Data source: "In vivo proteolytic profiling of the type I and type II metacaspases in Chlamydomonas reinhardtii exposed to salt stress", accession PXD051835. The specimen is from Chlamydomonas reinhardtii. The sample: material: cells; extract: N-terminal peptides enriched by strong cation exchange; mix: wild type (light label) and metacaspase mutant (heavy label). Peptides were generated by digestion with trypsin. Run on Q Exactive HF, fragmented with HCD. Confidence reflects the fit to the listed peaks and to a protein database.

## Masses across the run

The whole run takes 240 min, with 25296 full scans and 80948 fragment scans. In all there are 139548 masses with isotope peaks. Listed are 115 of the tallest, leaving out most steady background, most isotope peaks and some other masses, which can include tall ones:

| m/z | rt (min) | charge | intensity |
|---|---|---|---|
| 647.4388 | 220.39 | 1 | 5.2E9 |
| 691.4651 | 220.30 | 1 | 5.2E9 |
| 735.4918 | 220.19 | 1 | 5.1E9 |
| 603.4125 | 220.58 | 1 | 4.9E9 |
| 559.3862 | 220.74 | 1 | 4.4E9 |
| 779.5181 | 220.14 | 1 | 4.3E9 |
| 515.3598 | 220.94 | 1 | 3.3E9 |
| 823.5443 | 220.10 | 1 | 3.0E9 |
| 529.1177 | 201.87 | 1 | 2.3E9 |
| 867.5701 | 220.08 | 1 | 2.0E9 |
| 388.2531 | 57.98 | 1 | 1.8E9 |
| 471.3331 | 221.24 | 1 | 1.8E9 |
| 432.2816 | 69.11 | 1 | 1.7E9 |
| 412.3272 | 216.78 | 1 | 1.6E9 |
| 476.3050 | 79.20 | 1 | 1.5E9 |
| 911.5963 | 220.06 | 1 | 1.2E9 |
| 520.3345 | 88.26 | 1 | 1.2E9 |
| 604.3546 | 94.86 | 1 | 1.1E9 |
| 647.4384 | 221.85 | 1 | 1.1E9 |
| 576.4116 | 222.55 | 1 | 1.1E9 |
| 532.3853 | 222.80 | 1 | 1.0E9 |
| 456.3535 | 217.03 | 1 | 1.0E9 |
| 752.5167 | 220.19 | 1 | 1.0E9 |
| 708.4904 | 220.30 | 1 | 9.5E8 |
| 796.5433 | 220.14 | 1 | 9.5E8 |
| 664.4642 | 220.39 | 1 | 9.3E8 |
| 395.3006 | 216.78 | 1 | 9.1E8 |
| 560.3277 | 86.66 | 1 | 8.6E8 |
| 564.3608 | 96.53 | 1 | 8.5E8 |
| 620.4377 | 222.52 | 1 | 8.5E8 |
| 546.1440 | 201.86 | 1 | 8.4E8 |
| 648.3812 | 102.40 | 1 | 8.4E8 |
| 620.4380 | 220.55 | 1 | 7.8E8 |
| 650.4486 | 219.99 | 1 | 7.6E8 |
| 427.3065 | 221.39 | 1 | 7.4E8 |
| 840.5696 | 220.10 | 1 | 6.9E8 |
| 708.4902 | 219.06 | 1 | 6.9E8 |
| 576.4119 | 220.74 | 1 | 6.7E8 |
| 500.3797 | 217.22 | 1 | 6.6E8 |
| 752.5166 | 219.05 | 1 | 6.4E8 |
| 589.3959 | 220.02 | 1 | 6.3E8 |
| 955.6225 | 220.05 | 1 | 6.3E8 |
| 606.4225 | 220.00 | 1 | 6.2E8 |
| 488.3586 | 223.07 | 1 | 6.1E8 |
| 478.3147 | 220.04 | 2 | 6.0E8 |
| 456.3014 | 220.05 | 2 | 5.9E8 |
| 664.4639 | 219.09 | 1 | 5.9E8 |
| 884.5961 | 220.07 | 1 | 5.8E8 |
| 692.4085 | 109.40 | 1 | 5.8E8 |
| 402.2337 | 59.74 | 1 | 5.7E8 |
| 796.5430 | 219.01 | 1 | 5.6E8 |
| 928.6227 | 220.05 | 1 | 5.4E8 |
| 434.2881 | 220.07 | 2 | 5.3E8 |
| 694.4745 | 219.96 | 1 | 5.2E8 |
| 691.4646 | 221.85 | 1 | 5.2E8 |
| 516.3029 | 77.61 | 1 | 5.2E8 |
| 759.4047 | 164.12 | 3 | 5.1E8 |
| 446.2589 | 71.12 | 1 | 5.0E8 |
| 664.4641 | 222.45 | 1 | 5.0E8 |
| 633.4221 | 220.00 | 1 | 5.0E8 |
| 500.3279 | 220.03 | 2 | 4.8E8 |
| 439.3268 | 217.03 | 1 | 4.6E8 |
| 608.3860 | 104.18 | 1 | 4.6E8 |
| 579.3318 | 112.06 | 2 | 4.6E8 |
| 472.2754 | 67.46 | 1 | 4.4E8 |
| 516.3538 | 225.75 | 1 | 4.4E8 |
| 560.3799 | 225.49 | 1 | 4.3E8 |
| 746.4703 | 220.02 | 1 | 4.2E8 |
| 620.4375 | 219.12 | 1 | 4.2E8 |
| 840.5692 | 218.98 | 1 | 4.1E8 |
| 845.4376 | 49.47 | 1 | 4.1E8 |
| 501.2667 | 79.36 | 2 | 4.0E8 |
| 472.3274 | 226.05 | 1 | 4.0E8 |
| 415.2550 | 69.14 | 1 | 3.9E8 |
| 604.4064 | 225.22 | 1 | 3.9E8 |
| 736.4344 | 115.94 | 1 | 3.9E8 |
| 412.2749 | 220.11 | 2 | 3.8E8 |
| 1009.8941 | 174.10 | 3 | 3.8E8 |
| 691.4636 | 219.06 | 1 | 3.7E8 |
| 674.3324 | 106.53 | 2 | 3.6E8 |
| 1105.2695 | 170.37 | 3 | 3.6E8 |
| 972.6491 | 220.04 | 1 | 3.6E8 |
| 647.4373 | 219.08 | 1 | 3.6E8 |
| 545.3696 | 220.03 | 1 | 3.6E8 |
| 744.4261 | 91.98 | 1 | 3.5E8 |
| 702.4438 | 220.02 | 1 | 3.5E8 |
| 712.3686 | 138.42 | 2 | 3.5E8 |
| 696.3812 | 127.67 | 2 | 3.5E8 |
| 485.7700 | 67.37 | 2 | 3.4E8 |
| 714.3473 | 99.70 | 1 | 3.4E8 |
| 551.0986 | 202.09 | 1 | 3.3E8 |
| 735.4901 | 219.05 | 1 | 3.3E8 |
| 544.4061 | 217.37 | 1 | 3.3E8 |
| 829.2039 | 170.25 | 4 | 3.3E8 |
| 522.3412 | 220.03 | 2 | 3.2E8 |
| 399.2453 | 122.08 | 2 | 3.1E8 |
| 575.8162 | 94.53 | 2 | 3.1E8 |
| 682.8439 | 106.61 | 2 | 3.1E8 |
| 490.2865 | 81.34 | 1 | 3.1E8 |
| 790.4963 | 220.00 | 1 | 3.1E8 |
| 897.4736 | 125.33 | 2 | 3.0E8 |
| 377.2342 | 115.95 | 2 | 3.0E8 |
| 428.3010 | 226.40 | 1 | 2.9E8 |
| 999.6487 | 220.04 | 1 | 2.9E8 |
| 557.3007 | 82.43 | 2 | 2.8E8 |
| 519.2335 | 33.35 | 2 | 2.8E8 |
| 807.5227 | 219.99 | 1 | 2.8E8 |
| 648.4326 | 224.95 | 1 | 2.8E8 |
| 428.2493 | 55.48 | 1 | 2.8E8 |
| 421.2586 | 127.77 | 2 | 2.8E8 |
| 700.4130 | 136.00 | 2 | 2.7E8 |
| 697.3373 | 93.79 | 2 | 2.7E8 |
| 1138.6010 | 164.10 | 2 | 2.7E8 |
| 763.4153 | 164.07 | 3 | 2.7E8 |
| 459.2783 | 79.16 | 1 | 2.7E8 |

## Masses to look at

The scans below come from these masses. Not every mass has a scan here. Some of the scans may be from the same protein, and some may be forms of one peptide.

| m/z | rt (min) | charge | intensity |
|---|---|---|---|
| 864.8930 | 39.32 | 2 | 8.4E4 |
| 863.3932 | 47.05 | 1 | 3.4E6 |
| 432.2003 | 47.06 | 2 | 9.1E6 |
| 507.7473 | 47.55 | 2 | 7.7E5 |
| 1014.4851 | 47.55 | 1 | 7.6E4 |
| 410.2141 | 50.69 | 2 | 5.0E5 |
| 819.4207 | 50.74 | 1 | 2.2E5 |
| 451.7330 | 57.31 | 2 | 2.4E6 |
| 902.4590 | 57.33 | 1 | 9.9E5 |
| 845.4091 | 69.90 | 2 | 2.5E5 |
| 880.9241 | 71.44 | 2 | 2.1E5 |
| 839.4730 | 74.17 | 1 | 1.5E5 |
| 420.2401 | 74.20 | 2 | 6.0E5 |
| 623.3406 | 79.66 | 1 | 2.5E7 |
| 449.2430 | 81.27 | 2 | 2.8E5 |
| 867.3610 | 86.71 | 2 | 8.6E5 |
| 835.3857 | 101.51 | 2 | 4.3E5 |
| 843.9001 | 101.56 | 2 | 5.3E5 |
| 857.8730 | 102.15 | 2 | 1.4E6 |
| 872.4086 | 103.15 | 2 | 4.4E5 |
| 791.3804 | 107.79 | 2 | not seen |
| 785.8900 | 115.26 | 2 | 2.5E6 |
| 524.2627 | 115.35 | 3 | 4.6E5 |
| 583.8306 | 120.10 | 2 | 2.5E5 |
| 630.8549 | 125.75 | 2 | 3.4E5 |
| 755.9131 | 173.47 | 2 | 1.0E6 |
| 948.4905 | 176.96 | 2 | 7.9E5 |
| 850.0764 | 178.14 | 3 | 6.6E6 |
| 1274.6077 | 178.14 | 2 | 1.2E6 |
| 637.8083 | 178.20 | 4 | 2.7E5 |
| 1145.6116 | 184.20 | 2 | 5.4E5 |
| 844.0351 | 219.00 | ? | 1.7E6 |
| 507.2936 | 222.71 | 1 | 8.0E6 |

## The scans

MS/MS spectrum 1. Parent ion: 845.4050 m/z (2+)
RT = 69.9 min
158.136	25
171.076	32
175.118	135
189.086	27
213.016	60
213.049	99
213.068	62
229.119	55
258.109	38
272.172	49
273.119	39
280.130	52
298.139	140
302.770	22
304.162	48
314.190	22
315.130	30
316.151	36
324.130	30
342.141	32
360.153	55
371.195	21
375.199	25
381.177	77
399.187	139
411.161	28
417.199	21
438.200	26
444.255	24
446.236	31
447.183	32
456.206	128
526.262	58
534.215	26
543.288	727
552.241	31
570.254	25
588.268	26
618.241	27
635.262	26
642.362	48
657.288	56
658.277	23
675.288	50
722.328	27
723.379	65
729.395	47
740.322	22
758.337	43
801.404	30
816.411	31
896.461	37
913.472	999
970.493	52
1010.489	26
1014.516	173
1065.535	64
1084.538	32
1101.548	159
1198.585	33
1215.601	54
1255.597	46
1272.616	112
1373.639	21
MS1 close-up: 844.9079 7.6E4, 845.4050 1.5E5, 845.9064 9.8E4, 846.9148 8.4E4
Labelled peaks: 175.118: y1, 304.162: y2, 375.199: y3, 446.236: y4, 543.288: y5, 642.362: y6, 729.395: y7, 816.411: y8, 913.472: y9, 1014.516: y10, 1101.548: y11, 1215.601: y12, 1272.616: y13, 1373.639: y14, 526.262: y5-NH3, 896.461: y9-NH3, 1084.538: y11-NH3, 1198.585: y12-NH3, 1255.597: y13-NH3, 722.328: y15-NH3(2+), 658.277: b8-H2O, 171.076: internal ST-H2O, 189.086: internal ST, 273.119: internal TGN, 360.153: internal STGN
Suggested sequence: AASSTGNSTPSSVPAAER (prob. 99%)

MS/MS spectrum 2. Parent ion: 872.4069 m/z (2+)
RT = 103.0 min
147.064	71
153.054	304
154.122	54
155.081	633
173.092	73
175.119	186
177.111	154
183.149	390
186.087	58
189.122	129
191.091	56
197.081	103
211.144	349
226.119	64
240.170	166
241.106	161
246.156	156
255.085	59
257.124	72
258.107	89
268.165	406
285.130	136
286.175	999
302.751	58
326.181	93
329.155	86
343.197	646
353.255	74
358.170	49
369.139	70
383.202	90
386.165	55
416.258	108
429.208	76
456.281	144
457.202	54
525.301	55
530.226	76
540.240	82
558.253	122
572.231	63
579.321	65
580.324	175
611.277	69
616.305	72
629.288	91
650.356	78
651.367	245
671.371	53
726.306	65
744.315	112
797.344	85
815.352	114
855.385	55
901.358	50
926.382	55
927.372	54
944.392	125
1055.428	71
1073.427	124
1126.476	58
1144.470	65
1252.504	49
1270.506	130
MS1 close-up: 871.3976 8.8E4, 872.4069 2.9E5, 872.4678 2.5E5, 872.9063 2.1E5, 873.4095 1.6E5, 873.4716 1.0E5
Labelled peaks: 189.122: y2, 286.175: y3, 343.197: y4, 456.281: y5, 671.371: y8, 173.092: b2, 429.208: b5, 558.253: b6, 629.288: b7, 744.315: b8, 815.352: b9, 944.392: b10, 1073.427: b11, 1144.470: b12, 268.165: y3-H2O, 525.301: y6-H2O, 155.081: b2-H2O, 226.119: b3-H2O, 540.240: b6-H2O, 611.277: b7-H2O, 726.306: b8-H2O, 797.344: b9-H2O, 926.382: b10-H2O, 927.372: b10-NH3, 1055.428: b11-H2O, 1270.506: b14-H2O, 183.149: internal PL-CO, 186.087: internal GQ, 211.144: internal PL, 257.124: internal AGQ, 258.107: internal QE, 358.170: internal TAGQ, 386.165: internal AGQE
Suggested sequence: ATAGQEADAEEAGSLGPLG (prob. 99%)

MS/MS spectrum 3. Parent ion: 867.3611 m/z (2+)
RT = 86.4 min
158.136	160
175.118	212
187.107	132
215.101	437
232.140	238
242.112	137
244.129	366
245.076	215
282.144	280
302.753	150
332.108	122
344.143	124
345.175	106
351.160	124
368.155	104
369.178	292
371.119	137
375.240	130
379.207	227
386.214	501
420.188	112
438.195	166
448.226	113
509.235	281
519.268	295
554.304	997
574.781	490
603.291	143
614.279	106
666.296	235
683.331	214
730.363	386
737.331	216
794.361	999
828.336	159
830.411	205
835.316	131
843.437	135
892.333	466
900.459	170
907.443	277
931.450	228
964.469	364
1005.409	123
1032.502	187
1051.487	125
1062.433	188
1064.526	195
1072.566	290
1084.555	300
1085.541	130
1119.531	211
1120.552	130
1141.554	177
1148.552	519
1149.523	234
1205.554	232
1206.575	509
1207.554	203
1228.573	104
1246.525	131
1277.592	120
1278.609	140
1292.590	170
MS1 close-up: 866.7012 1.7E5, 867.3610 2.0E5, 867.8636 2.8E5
Labelled peaks: 175.118: y1, 232.140: y2, 379.207: y3, 835.316: y7, 892.333: y8, 1005.409: y9, 1062.433: y10, 1246.525: y12, 215.101: b2, 344.143: b3, 448.226: y4-H3PO4, 519.268: y5-H3PO4, 666.296: y6-H3PO4, 737.331: y7-H3PO4, 794.361: y8-H3PO4, 828.336: y8-CH4SO, 907.443: y9-H3PO4, 964.469: y10-H3PO4, 1051.487: y11-H3PO4, 1148.552: y12-H3PO4, 574.781: y12-H3PO4(2+), 603.291: y13-H3PO4(2+), 1292.590: y14-H3PO4, 187.107: a2, 242.112: internal SGP, 245.076: internal DE, 332.108: internal DES
Suggested sequence: VDESGPSGLGAM[+15.9949]AS[+79.9663]FGR (prob. 99%)

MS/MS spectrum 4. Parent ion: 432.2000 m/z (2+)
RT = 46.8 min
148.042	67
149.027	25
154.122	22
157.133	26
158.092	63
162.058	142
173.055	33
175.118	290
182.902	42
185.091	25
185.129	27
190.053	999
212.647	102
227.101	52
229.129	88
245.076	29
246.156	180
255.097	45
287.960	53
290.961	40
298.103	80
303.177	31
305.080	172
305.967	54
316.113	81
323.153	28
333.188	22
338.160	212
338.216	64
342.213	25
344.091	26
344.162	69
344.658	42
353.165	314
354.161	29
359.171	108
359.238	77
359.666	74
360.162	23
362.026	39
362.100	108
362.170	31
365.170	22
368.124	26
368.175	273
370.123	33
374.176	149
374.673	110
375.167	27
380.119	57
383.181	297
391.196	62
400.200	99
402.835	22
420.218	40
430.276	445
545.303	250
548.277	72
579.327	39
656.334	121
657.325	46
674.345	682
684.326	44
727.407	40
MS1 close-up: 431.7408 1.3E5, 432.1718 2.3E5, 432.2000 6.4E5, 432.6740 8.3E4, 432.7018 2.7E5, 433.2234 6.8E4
Labelled peaks: 175.118: y1, 246.156: y2, 359.238: y3, 430.276: y4, 545.303: y5, 674.345: y6, 190.053: b1, 158.092: y1-NH3, 229.129: y2-NH3, 342.213: y3-NH3, 656.334: y6-H2O, 255.097: b2-CH4SO, 370.123: b3-CH4SO, 162.058: a1, 400.200: prec-CH4SO(2+), 157.133: internal AL-CO, 185.129: internal AL, 245.076: internal ED, 298.103: internal EDA-H2O, 316.113: internal EDA
Suggested sequence: [+42.0106]-M[+15.9949]EDALAR (prob. 99%)

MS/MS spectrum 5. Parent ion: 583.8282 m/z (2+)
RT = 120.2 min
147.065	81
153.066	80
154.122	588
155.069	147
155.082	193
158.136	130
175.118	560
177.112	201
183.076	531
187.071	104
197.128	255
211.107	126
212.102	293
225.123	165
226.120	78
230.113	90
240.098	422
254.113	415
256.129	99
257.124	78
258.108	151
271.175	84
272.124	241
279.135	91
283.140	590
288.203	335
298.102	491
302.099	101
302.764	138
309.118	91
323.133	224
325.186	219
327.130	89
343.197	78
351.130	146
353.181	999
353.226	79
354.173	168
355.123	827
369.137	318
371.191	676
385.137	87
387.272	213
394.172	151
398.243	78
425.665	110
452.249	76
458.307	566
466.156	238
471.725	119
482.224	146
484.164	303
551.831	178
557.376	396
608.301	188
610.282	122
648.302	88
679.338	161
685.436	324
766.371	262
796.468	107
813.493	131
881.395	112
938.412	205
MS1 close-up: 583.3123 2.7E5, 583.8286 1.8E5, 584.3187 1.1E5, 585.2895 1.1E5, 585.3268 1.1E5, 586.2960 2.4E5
Labelled peaks: 175.118: y1, 288.203: y2, 387.272: y3, 458.307: y4, 557.376: y5, 685.436: y6, 813.493: y7, 225.123: b2, 482.224: b4, 610.282: b5, 271.175: y2-NH3, 796.468: y7-NH3, 197.128: a2, 353.181: internal LEQ-H2O, 371.191: internal LEQ
Suggested sequence: [-17.0265]-QLEQQVAVLR (prob. 99%)

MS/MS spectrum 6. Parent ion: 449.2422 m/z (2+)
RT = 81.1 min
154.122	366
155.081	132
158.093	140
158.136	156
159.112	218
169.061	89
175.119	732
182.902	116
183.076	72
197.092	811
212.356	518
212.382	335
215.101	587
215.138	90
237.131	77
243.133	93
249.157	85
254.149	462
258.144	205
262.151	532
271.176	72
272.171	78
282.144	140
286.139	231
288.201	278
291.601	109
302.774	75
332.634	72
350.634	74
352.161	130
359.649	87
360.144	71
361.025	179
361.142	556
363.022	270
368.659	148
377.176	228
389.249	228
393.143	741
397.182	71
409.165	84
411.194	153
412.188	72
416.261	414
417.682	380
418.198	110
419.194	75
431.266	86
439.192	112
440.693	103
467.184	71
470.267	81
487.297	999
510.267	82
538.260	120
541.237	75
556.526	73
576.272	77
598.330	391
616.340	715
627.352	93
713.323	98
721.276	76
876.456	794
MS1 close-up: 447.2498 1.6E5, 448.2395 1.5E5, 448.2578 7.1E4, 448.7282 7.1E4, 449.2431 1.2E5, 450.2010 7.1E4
Labelled peaks: 175.119: y1, 288.201: y2, 416.261: y3, 487.297: y4, 616.340: y5, 183.076: b2, 282.144: b3, 158.093: y1-NH3, 271.176: y2-NH3, 470.267: y4-NH3, 598.330: y5-H2O, 155.081: a2, 254.149: a3
Suggested sequence: [-17.0265]-QAVEAQLR (prob. 95%)

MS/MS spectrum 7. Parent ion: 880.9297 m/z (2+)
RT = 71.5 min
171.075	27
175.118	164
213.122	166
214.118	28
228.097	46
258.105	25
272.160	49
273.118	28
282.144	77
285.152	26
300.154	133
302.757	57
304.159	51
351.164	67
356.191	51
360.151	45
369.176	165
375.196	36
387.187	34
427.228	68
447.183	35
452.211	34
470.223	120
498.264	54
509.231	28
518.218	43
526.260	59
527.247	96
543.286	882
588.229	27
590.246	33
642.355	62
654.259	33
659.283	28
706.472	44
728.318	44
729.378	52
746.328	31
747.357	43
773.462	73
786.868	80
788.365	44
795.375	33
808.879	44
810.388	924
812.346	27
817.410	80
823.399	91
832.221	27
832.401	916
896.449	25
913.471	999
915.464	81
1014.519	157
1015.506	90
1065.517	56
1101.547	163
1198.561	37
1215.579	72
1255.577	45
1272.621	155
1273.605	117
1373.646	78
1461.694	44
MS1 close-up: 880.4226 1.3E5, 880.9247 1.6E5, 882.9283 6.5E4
Compared with scan 1, this peptide measures about 71.05 Da heavier. Shared peaks include scan 1's y6, y7, y9, y10, y11, y12, y13 and y14.
Labelled peaks: 175.118: y1, 304.159: y2, 375.196: y3, 543.286: y5, 642.355: y6, 729.378: y7, 913.471: y9, 1014.519: y10, 1101.547: y11, 1215.579: y12, 1272.621: y13, 1373.646: y14, 214.118: b3, 526.260: y5-NH3, 896.449: y9-NH3, 1198.561: y12-NH3, 1255.577: y13-NH3, 273.118: internal TGN, 360.151: internal STGN, 369.176: internal PAAE
Suggested sequence: AAASSTGNSTPSSVPAAER (prob. 99%)

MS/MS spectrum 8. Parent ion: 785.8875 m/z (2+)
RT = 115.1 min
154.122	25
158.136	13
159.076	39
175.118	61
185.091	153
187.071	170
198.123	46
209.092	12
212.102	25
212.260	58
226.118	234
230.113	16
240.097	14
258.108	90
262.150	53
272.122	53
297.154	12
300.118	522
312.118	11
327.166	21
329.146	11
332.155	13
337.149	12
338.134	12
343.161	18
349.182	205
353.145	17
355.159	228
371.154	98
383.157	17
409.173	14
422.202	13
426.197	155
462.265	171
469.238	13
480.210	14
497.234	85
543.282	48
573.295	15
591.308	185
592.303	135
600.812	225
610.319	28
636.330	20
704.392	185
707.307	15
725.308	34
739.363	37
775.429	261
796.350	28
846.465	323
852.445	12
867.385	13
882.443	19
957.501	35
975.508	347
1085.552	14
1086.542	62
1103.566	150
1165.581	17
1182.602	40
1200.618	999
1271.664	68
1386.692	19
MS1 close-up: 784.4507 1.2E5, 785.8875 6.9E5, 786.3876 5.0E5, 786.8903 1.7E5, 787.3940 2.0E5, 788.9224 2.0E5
Labelled peaks: 175.118: y1, 262.150: y2, 349.182: y3, 462.265: y4, 591.308: y5, 704.392: y6, 775.429: y7, 846.465: y8, 975.508: y9, 1103.566: y10, 1200.618: y11, 600.812: y11(2+), 1271.664: y12, 636.330: y12(2+), 1386.692: y13, 185.091: b2, 300.118: b3, 371.154: b4, 725.308: b7, 796.350: b8, 867.385: b9, 332.155: y3-NH3, 573.295: y5-H2O, 957.501: y9-H2O, 1085.552: y10-H2O, 1086.542: y10-NH3, 543.282: y10-H2O(2+), 1182.602: y11-H2O, 592.303: y11-NH3(2+), 353.145: b4-H2O, 272.122: a3, 343.161: a4, 159.076: internal AD-CO, 187.071: internal AD, 198.123: internal PQ-CO, 226.118: internal PQ, 230.113: internal QE-CO, 240.097: internal QE-H2O, 258.108: internal QE, 297.154: internal APQ, 329.146: internal QEA, 337.149: internal PQE-H2O, 355.159: internal PQE, 426.197: internal APQE, 497.234: internal PQEAA, 610.319: internal PQEAAL
Suggested sequence: [+42.0106]-AADAPQEAALEISSR (prob. 99%)

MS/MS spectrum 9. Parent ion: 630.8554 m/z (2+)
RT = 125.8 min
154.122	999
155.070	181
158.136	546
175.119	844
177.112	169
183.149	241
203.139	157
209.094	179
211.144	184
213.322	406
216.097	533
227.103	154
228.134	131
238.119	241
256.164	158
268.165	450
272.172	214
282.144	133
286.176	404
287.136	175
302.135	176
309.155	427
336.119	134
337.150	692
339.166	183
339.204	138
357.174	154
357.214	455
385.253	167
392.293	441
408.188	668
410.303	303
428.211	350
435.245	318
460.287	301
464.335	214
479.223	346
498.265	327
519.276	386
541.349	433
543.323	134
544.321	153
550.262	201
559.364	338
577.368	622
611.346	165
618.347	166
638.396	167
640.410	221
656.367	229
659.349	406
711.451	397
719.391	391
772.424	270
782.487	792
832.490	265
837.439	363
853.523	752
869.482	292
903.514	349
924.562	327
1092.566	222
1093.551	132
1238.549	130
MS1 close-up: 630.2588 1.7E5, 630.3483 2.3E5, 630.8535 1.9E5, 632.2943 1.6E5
Labelled peaks: 175.119: y1, 272.172: y2, 385.253: y3, 541.349: y5, 640.410: y6, 711.451: y7, 782.487: y8, 853.523: y9, 924.562: y10, 209.094: b2, 337.150: b4, 408.188: b5, 479.223: b6, 550.262: b7, 238.119: a3, 309.155: a4, 228.134: internal AVG, 256.164: internal VGV
Suggested sequence: [-17.0265]-QPGAAAAAVGVLPR (prob. 99%)

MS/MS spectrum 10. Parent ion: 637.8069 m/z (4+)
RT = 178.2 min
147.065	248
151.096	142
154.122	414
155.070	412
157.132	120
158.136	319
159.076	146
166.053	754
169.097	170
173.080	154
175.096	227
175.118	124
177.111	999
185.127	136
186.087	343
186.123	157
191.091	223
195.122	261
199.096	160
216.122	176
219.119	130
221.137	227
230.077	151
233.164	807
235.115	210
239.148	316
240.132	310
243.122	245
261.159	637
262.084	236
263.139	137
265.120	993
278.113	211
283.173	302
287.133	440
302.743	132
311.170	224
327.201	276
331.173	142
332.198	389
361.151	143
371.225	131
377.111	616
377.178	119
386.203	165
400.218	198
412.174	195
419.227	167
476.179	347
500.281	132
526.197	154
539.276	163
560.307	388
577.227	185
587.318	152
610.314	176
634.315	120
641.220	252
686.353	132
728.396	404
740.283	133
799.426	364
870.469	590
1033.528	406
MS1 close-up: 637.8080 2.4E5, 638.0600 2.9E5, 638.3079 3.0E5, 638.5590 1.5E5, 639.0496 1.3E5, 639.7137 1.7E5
Labelled peaks: 166.053: y1, 265.120: y2, 526.197: y5, 641.220: y6, 740.283: y7, 261.159: b2, 332.198: b3, 560.307: b5, 728.396: b7, 799.426: b8, 870.469: b9, 1033.528: b10, 577.227: y6-CH4SO, 233.164: a2, 230.077: internal DGG, 240.132: internal PAA, 262.084: internal GGM[+15.9949], 287.133: internal TGQ, 311.170: internal PAAA, 361.151: internal GGM[+15.9949]V, 377.111: internal DGGM[+15.9949], 377.178: internal VYN, 386.203: internal TGQV, 400.218: internal ITGQ, 419.227: internal AAYI, 587.318: internal PAAAYI
Suggested sequence: FLALDPAAAYITGQVYNVDGGM[+15.9949]VM[+15.9949] (prob. 99%)

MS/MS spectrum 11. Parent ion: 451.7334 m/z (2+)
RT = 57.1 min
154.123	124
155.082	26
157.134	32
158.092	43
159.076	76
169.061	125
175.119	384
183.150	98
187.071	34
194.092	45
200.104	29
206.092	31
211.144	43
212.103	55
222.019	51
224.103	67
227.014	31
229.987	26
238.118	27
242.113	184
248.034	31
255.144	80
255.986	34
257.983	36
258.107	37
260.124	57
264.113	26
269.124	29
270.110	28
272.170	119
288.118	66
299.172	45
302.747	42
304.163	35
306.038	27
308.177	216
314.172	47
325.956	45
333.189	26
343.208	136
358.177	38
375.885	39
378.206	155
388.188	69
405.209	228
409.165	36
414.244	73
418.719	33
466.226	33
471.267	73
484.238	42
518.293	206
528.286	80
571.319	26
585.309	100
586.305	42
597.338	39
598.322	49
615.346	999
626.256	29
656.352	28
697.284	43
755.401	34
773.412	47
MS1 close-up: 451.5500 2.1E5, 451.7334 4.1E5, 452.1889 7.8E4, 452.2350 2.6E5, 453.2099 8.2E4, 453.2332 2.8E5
Labelled peaks: 175.119: y1, 304.163: y2, 405.209: y3, 518.293: y4, 615.346: y5, 308.177: y5(2+), 773.412: y7, 187.071: b2, 288.118: b3, 158.092: y1-NH3, 597.338: y5-H2O, 598.322: y5-NH3, 299.172: y5-H2O(2+), 755.401: y7-H2O, 378.206: y7-H2O(2+), 169.061: b2-H2O, 270.110: b3-H2O, 159.076: a2, 260.124: a3, 183.150: internal PL-CO, 211.144: internal PL
Suggested sequence: [+42.0106]-SGTPLTER (prob. 99%)

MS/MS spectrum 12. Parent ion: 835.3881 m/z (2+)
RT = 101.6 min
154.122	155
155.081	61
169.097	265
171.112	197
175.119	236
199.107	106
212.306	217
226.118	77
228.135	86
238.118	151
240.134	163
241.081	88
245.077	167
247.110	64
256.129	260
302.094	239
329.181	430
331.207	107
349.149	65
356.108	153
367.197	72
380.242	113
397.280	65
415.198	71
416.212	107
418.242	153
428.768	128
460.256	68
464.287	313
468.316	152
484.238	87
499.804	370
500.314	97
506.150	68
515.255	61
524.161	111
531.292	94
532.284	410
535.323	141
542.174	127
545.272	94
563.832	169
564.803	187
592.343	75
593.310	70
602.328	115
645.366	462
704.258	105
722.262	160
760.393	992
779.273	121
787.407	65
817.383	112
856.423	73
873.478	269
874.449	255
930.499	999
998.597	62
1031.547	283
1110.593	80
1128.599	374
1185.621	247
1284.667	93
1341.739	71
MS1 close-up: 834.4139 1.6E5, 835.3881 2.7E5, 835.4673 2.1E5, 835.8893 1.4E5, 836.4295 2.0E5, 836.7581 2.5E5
Labelled peaks: 175.119: y1, 331.207: y3, 418.242: y4, 532.284: y5, 645.366: y6, 760.393: y7, 873.478: y8, 930.499: y9, 1031.547: y10, 1128.599: y11, 564.803: y11(2+), 1185.621: y12, 593.310: y12(2+), 241.081: b2, 356.108: b3, 542.174: b5, 515.255: y5-NH3, 1110.593: y11-H2O, 524.161: b5-H2O, 722.262: b7-H2O, 155.081: internal GP, 171.112: internal GL, 199.107: internal PT, 228.135: internal IN, 238.118: internal GPT-H2O, 245.077: internal ED, 256.129: internal GPT, 484.238: internal PTGLD
Suggested sequence: [-17.0265]-QEDEGPTGLDINSGVR (prob. 99%)

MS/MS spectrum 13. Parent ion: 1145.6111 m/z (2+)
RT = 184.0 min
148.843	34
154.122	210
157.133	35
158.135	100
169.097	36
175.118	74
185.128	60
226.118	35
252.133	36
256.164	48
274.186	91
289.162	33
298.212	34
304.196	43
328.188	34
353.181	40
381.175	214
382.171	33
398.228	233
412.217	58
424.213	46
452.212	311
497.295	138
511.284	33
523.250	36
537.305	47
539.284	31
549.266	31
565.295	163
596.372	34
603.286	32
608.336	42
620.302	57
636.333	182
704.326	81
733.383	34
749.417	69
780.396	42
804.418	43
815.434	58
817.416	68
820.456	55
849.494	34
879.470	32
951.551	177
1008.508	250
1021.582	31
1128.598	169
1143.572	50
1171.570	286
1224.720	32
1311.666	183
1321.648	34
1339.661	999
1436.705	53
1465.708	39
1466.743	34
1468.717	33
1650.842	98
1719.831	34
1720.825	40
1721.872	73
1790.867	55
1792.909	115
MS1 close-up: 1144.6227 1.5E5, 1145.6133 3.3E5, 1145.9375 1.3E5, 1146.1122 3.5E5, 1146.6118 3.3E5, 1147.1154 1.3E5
Labelled peaks: 951.551: y10, 353.181: b4, 780.396: b8, 879.470: b9, 1008.508: b10, 1171.570: b11, 1339.661: b13, 1436.705: b14, 1719.831: b17, 1790.867: b18, 185.128: y2-H2O, 298.212: y3-H2O, 1321.648: b13-H2O, 1143.572: a11, 1311.666: a13, 252.133: internal PPG, 256.164: internal ALA, 381.175: internal PPGE, 452.212: internal PPGEA, 539.284: internal PGEALA, 549.266: internal PAPPGE, 565.295: internal PPGEAL, 1720.825: b17 13C
Suggested sequence: [-17.0265]-QAGLGDVRVEYPAPPGEALALAL (prob. 90%)

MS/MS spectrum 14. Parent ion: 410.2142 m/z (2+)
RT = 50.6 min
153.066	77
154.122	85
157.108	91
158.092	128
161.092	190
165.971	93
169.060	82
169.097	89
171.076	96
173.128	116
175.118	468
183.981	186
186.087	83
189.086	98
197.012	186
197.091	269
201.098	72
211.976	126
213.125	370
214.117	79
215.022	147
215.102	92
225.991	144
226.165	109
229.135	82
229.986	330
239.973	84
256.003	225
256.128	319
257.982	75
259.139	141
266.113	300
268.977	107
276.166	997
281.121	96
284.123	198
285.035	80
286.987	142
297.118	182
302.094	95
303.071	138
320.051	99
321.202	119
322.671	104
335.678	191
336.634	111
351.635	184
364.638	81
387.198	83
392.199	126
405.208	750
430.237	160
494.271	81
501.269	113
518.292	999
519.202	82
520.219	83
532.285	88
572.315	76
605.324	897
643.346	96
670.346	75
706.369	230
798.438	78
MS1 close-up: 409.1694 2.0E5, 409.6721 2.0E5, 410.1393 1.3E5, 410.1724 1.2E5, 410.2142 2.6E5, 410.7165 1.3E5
Labelled peaks: 175.118: y1, 276.166: y2, 405.208: y3, 518.292: y4, 605.324: y5, 706.369: y6, 215.102: b2, 157.108: y1-H2O, 158.092: y1-NH3, 259.139: y2-NH3, 387.198: y3-H2O, 501.269: y4-NH3, 197.091: b2-H2O, 284.123: b3-H2O, 161.092: internal TS-CO, 171.076: internal TS-H2O, 189.086: internal TS
Suggested sequence: [+42.0106]-ATSLETR (prob. 99%)

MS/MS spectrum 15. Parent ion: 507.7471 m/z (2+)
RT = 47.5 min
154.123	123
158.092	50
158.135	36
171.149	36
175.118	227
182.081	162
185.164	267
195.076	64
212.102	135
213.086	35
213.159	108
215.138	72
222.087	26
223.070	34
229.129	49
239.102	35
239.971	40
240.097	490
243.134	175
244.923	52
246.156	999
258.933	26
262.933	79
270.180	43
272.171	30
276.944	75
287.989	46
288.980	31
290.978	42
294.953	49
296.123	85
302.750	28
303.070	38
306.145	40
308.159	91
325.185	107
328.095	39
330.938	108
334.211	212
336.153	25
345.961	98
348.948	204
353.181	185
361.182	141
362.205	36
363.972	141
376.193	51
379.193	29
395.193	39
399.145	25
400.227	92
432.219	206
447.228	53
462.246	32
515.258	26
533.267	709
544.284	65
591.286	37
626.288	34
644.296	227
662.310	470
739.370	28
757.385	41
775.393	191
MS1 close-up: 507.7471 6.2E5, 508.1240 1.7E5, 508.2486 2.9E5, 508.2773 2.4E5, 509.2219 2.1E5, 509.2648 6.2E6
Labelled peaks: 175.118: y1, 246.156: y2, 361.182: y3, 432.219: y4, 533.267: y5, 662.310: y6, 775.393: y7, 240.097: b2, 353.181: b3, 158.092: y1-NH3, 229.129: y2-NH3, 515.258: y5-H2O, 644.296: y6-H2O, 757.385: y7-H2O, 379.193: y7-H2O(2+), 222.087: b2-H2O, 223.070: b2-NH3, 336.153: b3-NH3, 212.102: a2, 325.185: a3, 215.138: internal LE-CO, 243.134: internal LE
Suggested sequence: [-17.0265]-QQLETADAR (prob. 99%)

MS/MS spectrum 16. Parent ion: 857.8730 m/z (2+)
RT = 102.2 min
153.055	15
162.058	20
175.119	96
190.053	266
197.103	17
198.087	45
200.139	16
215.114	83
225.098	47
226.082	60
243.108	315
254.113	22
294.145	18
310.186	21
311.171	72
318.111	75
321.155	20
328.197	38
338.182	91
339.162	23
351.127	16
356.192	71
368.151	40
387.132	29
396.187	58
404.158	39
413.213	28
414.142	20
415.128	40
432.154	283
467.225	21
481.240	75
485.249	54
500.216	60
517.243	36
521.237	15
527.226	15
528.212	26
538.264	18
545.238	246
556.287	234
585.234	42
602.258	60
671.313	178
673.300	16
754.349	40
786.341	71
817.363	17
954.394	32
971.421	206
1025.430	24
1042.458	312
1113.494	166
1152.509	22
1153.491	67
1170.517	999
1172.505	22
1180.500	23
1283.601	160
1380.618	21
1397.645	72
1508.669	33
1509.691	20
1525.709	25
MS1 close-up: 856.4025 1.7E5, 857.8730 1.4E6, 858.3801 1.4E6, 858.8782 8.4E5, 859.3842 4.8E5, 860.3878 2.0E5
Labelled peaks: 175.119: y1, 338.182: y2, 485.249: y3, 556.287: y4, 671.313: y5, 786.341: y6, 971.421: y8, 1042.458: y9, 1113.494: y10, 1170.517: y11, 1283.601: y12, 1397.645: y13, 1525.709: y14, 190.053: b1, 318.111: b2, 432.154: b3, 545.238: b4, 602.258: b5, 673.300: b6, 321.155: y2-NH3, 954.394: y8-NH3, 1025.430: y9-NH3, 1152.509: y11-H2O, 1153.491: y11-NH3, 1380.618: y13-NH3, 1508.669: y14-NH3, 754.349: y14-H2O(2+), 254.113: b2-CH4SO, 414.142: b3-H2O, 415.128: b3-NH3, 481.240: b4-CH4SO, 527.226: b4-H2O, 528.212: b4-NH3, 538.264: b5-CH4SO, 585.234: b5-NH3, 162.058: a1, 404.158: a3, 517.243: a4, 215.114: internal QN-CO, 243.108: internal QN, 356.192: internal QNI, 413.213: internal QNIG
Suggested sequence: [+42.0106]-M[+15.9949]QNIGAANADDAFYR (prob. 99%)

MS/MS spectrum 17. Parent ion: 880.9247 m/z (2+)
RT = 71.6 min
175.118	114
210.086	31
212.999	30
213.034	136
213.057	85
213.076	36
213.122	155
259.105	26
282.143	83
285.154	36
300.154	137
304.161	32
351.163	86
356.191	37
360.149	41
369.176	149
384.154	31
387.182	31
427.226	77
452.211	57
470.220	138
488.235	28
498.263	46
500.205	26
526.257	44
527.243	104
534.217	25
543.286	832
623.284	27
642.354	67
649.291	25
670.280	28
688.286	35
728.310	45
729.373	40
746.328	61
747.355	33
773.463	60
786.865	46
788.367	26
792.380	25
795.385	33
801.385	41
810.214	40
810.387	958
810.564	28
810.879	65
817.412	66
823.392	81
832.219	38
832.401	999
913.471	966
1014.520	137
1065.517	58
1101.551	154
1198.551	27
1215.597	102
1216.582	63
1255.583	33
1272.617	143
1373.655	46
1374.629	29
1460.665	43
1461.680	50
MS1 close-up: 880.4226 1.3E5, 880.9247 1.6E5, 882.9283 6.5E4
The same precursor as scan 7 and at about the same time. The peaks in common include scan 7's y5, y6, y9, y10, y11, y12, y13 and y14.
Labelled peaks: 175.118: y1, 304.161: y2, 543.286: y5, 642.354: y6, 913.471: y9, 1014.520: y10, 1101.551: y11, 1215.597: y12, 1272.617: y13, 1373.655: y14, 526.257: y5-NH3, 1198.551: y12-NH3, 1255.583: y13-NH3, 259.105: internal GNS, 360.149: internal STGN, 369.176: internal PAAE
Suggested sequence: AAASSTGNSTPSSVPAAER (prob. 99%)

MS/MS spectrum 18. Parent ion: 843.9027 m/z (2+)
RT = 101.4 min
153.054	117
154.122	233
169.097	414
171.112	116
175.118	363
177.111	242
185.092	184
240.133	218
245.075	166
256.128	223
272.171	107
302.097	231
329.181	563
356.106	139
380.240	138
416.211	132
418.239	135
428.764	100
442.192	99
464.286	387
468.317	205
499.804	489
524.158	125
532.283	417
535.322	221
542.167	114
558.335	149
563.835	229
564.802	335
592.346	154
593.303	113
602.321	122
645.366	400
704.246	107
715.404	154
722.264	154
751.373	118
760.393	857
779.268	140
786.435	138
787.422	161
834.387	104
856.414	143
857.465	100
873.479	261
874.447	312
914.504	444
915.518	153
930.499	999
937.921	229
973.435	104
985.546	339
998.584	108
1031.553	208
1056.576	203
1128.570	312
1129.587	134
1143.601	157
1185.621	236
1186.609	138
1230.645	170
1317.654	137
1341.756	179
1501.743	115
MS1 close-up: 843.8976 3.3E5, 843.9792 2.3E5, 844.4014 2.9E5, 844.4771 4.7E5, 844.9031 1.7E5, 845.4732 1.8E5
Against scan 12, the neutral mass is about 17.03 Da heavier. Recurring here: that scan's y5, y6, y7, y8, y9, y10, y11(2+) and y12.
Labelled peaks: 175.118: y1, 418.239: y4, 532.283: y5, 645.366: y6, 760.393: y7, 873.479: y8, 930.499: y9, 1031.553: y10, 564.802: y11(2+), 1185.621: y12, 356.106: b3-NH3, 542.167: b5-NH3, 256.128: internal GPT, 302.097: internal DEG
Suggested sequence: QEDEGPTGLDINSGVR (prob. 99%)

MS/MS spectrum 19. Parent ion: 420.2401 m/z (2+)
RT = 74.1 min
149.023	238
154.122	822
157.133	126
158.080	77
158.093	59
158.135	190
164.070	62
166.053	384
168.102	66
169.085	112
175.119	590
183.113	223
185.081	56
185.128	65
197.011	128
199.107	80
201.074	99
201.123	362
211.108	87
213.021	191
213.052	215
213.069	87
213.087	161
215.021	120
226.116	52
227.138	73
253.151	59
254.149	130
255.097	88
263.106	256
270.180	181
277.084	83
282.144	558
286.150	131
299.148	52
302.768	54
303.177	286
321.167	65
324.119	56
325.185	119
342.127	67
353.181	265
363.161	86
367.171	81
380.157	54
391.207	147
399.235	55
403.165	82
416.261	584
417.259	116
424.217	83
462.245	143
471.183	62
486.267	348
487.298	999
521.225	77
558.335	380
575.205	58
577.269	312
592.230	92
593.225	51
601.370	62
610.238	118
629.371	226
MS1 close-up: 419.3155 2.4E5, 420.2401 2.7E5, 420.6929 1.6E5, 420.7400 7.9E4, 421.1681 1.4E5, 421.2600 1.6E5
Labelled peaks: 175.119: y1, 303.177: y2, 416.261: y3, 487.298: y4, 558.335: y5, 629.371: y6, 211.108: b2, 282.144: b3, 353.181: b4, 424.217: b5, 158.093: y1-NH3, 286.150: y2-NH3, 399.235: y3-NH3, 183.113: a2, 254.149: a3, 325.185: a4, 157.133: internal AL-CO, 185.128: internal AL
Suggested sequence: [-17.0265]-QVAAALQR (prob. 99%)

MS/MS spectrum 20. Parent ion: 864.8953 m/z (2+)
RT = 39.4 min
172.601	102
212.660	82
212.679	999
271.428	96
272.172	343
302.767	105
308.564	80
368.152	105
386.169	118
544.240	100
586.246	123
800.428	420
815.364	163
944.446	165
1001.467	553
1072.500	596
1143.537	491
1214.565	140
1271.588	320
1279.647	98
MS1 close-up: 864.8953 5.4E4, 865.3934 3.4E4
Labelled peaks: 272.172: y2, 944.446: y10, 1001.467: y11, 1072.500: y12, 1143.537: y13, 1214.565: y14, 1271.588: y15, 586.246: b7
Suggested sequence: AEEGAGAAAGGGGGVESEPR (prob. 90%)

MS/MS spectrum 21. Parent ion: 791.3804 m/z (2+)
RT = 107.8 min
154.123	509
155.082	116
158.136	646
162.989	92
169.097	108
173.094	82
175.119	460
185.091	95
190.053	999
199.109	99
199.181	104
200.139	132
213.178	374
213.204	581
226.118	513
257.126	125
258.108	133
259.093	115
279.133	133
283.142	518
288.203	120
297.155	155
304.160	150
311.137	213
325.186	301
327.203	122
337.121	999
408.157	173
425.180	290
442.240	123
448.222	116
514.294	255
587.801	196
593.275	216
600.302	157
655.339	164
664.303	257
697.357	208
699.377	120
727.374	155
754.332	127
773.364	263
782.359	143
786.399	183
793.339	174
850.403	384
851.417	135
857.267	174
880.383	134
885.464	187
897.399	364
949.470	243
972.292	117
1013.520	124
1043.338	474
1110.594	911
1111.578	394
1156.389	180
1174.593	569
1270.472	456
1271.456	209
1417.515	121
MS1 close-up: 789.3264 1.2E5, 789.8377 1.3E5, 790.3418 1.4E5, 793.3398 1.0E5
Labelled peaks: 175.119: y1, 593.275: y5, 664.303: y6, 850.403: y8, 949.470: y9, 1174.593: y11, 587.801: y11(2+), 190.053: b1, 337.121: b2, 408.157: b3, 442.240: y4-CH4SO, 699.377: y7-CH4SO, 1110.594: y11-CH4SO, 782.359: prec-H2O(2+), 297.155: internal APQ, 325.186: internal PQV
Suggested sequence: [+42.0106]-M[+15.9949]FAPQVSVASPM[+15.9949]SR (prob. 85%)

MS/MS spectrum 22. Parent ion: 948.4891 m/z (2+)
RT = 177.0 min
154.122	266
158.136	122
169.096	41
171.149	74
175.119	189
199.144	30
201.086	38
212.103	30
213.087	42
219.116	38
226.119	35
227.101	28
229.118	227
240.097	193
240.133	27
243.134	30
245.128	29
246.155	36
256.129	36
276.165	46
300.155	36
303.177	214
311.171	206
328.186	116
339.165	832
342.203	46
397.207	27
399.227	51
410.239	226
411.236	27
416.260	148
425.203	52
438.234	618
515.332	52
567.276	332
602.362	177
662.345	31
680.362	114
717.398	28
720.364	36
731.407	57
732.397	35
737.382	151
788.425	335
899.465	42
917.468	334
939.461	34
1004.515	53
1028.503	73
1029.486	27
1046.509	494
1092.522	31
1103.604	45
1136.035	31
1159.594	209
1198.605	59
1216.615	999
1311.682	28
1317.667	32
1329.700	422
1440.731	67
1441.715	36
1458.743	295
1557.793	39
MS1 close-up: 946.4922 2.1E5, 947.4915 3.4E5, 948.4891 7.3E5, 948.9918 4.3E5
Labelled peaks: 175.119: y1, 246.155: y2, 303.177: y3, 416.260: y4, 515.332: y5, 602.362: y6, 731.407: y7, 788.425: y8, 917.468: y9, 1046.509: y10, 1159.594: y11, 1216.615: y12, 1329.700: y13, 1458.743: y14, 240.097: b2, 339.165: b3, 438.234: b4, 567.276: b5, 680.362: b6, 737.382: b7, 899.465: y9-H2O, 1028.503: y10-H2O, 1029.486: y10-NH3, 1198.605: y12-H2O, 1311.682: y13-H2O, 1440.731: y14-H2O, 1441.715: y14-NH3, 662.345: b6-H2O, 212.103: a2, 311.171: a3, 410.239: a4, 171.149: internal VV-CO, 199.144: internal VV, 229.118: internal VE, 243.134: internal EL, 300.155: internal ELG, 328.186: internal VVE, 342.203: internal VEL
Suggested sequence: [-17.0265]-QQVVELGLEEGESVLGAR (prob. 99%)

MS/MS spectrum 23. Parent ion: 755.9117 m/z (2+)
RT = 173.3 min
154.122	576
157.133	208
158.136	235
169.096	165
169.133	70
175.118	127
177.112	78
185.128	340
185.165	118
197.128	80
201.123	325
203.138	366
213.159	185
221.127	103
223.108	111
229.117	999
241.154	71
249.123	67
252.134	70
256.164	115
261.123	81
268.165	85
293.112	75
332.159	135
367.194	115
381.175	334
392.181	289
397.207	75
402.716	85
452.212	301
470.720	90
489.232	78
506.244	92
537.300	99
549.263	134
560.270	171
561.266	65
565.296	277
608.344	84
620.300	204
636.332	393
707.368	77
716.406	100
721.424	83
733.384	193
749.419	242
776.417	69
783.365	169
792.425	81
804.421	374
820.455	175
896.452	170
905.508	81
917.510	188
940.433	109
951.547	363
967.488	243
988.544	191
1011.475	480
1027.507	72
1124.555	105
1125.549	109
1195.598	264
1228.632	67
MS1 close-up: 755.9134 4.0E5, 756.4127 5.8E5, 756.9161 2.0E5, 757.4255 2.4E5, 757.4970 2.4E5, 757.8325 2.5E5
Against scan 13, the neutral mass is about 779.40 Da lighter. The peaks in common include that scan's y10. Shifted by that mass: that scan's b11 to 392.181 (b3 here), b13 to 560.270 (b5 here), b17 to 940.433 (b9 here), b18 to 1011.475 (b10 here).
Labelled peaks: 203.138: y2, 951.547: y10, 229.117: b2, 392.181: b3, 489.232: b4, 560.270: b5, 940.433: b9, 1011.475: b10, 1124.555: b11, 1195.598: b12, 185.128: y2-H2O, 201.123: a2, 252.134: internal PPG, 256.164: internal ALA, 332.159: internal YPA, 381.175: internal PPGE, 452.212: internal PPGEA, 549.263: internal PAPPGE, 565.296: internal PPGEAL, 1125.549: b11 13C
Suggested sequence: VEYPAPPGEALALAL (prob. 99%)

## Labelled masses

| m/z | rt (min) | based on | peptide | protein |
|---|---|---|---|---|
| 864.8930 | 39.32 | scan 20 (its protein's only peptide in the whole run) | AEEGAGAAAGGGGGVESEPR | UDP-glucose:glycoprotein glucosyltransferase (A0A2K3DRT8) (rests on one peptide) |
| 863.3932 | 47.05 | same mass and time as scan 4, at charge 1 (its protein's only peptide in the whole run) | [+42.0106]-M[+15.9949]EDALAR | Coiled-coil domain-containing protein 12 (A8J673) (rests on one peptide) |
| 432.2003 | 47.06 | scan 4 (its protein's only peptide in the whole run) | [+42.0106]-M[+15.9949]EDALAR | Coiled-coil domain-containing protein 12 (A8J673) (rests on one peptide) |
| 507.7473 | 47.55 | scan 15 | [-17.0265]-QQLETADAR | Uncharacterized protein (A0A2K3DR43) |
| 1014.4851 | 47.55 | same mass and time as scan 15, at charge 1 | [-17.0265]-QQLETADAR | Uncharacterized protein (A0A2K3DR43) |
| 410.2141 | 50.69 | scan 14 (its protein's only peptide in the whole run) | [+42.0106]-ATSLETR | Uncharacterized protein (A0A2K3DVW8) (rests on one peptide) |
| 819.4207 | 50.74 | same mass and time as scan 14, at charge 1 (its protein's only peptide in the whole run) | [+42.0106]-ATSLETR | Uncharacterized protein (A0A2K3DVW8) (rests on one peptide) |
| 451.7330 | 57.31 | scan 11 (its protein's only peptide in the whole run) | [+42.0106]-SGTPLTER | Uncharacterized protein (A0A2K3D5P3) (rests on one peptide) |
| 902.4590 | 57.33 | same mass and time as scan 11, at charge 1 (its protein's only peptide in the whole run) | [+42.0106]-SGTPLTER | Uncharacterized protein (A0A2K3D5P3) (rests on one peptide) |
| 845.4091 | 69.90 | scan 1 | AASSTGNSTPSSVPAAER | Metallo-beta-lactamase domain-containing protein (A8II58) |
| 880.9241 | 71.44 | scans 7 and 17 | AAASSTGNSTPSSVPAAER | Metallo-beta-lactamase domain-containing protein (A8II58) |
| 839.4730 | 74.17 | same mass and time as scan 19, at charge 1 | [-17.0265]-QVAAALQR | Uncharacterized protein (A0A2K3DR43) |
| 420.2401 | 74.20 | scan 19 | [-17.0265]-QVAAALQR | Uncharacterized protein (A0A2K3DR43) |
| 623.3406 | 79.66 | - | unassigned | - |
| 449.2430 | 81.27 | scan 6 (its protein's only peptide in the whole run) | [-17.0265]-QAVEAQLR | Uncharacterized protein (A0A2K3DMA0) (rests on one peptide) |
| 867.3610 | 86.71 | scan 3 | VDESGPSGLGAM[+15.9949]AS[+79.9663]FGR | Uncharacterized protein (A0A2K3DR43) |
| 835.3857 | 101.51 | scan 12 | [-17.0265]-QEDEGPTGLDINSGVR | Uncharacterized protein (A0A2K3DAL2) |
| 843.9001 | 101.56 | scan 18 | QEDEGPTGLDINSGVR | Uncharacterized protein (A0A2K3DAL2) |
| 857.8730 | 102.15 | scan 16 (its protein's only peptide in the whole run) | [+42.0106]-M[+15.9949]QNIGAANADDAFYR | EIF5Bbp (rests on one peptide) |
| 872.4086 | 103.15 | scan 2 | ATAGQEADAEEAGSLGPLG | Uncharacterized protein (A0A2K3DAL2) |
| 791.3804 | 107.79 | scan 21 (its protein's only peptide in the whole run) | [+42.0106]-M[+15.9949]FAPQVSVASPM[+15.9949]SR | Kinesin motor domain-containing protein (A0A2K3CNE1) (rests on one peptide) |
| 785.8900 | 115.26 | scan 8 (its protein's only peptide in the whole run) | [+42.0106]-AADAPQEAALEISSR | RRM domain-containing protein (A0A2K3CUS5) (rests on one peptide) |
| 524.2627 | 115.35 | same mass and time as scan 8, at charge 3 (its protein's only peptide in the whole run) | [+42.0106]-AADAPQEAALEISSR | RRM domain-containing protein (A0A2K3CUS5) (rests on one peptide) |
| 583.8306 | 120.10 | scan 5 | [-17.0265]-QLEQQVAVLR | Uncharacterized protein (A0A2K3DR43) |
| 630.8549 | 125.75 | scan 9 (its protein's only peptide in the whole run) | [-17.0265]-QPGAAAAAVGVLPR | Wax synthase domain-containing protein (A0A2K3DT56) (rests on one peptide) |
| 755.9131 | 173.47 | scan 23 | VEYPAPPGEALALAL | Metallo-beta-lactamase domain-containing protein (A8II58) |
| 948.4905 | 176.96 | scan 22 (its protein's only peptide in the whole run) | [-17.0265]-QQVVELGLEEGESVLGAR | Uncharacterized protein (A0A2K3DYG2) (rests on one peptide) |
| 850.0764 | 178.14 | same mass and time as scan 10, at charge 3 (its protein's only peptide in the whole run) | FLALDPAAAYITGQVYNVDGGM[+15.9949]VM[+15.9949] | 3-oxoacyl-[acyl-carrier-protein] reductase (Q84X75) (rests on one peptide) |
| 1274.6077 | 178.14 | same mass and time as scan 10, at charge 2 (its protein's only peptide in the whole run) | FLALDPAAAYITGQVYNVDGGM[+15.9949]VM[+15.9949] | 3-oxoacyl-[acyl-carrier-protein] reductase (Q84X75) (rests on one peptide) |
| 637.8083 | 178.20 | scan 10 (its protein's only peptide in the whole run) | FLALDPAAAYITGQVYNVDGGM[+15.9949]VM[+15.9949] | 3-oxoacyl-[acyl-carrier-protein] reductase (Q84X75) (rests on one peptide) |
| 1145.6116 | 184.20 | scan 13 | [-17.0265]-QAGLGDVRVEYPAPPGEALALAL | Metallo-beta-lactamase domain-containing protein (A8II58) |
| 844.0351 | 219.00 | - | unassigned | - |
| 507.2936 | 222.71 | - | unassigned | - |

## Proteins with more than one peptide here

- Scans 1, 7, 13, 17 and 23: 4 peptides of Metallo-beta-lactamase domain-containing protein (CHLRE_10g442950v5, A8II58). These scans cover residues 27-45 and 321-343 of its 343 residues.
- Scans 2, 12 and 18: 2 peptides of Uncharacterized protein (CHLRE_10g442350v5, A0A2K3DAL2). These scans cover residues 162-177 and 331-349 of its 349 residues.
- Scans 3, 5, 15 and 19: 4 peptides of Uncharacterized protein (CHLRE_06g301850v5, A0A2K3DR43). These scans cover residues 293-301, 1024-1033, 1309-1316 and 1348-1364 of its 1507 residues.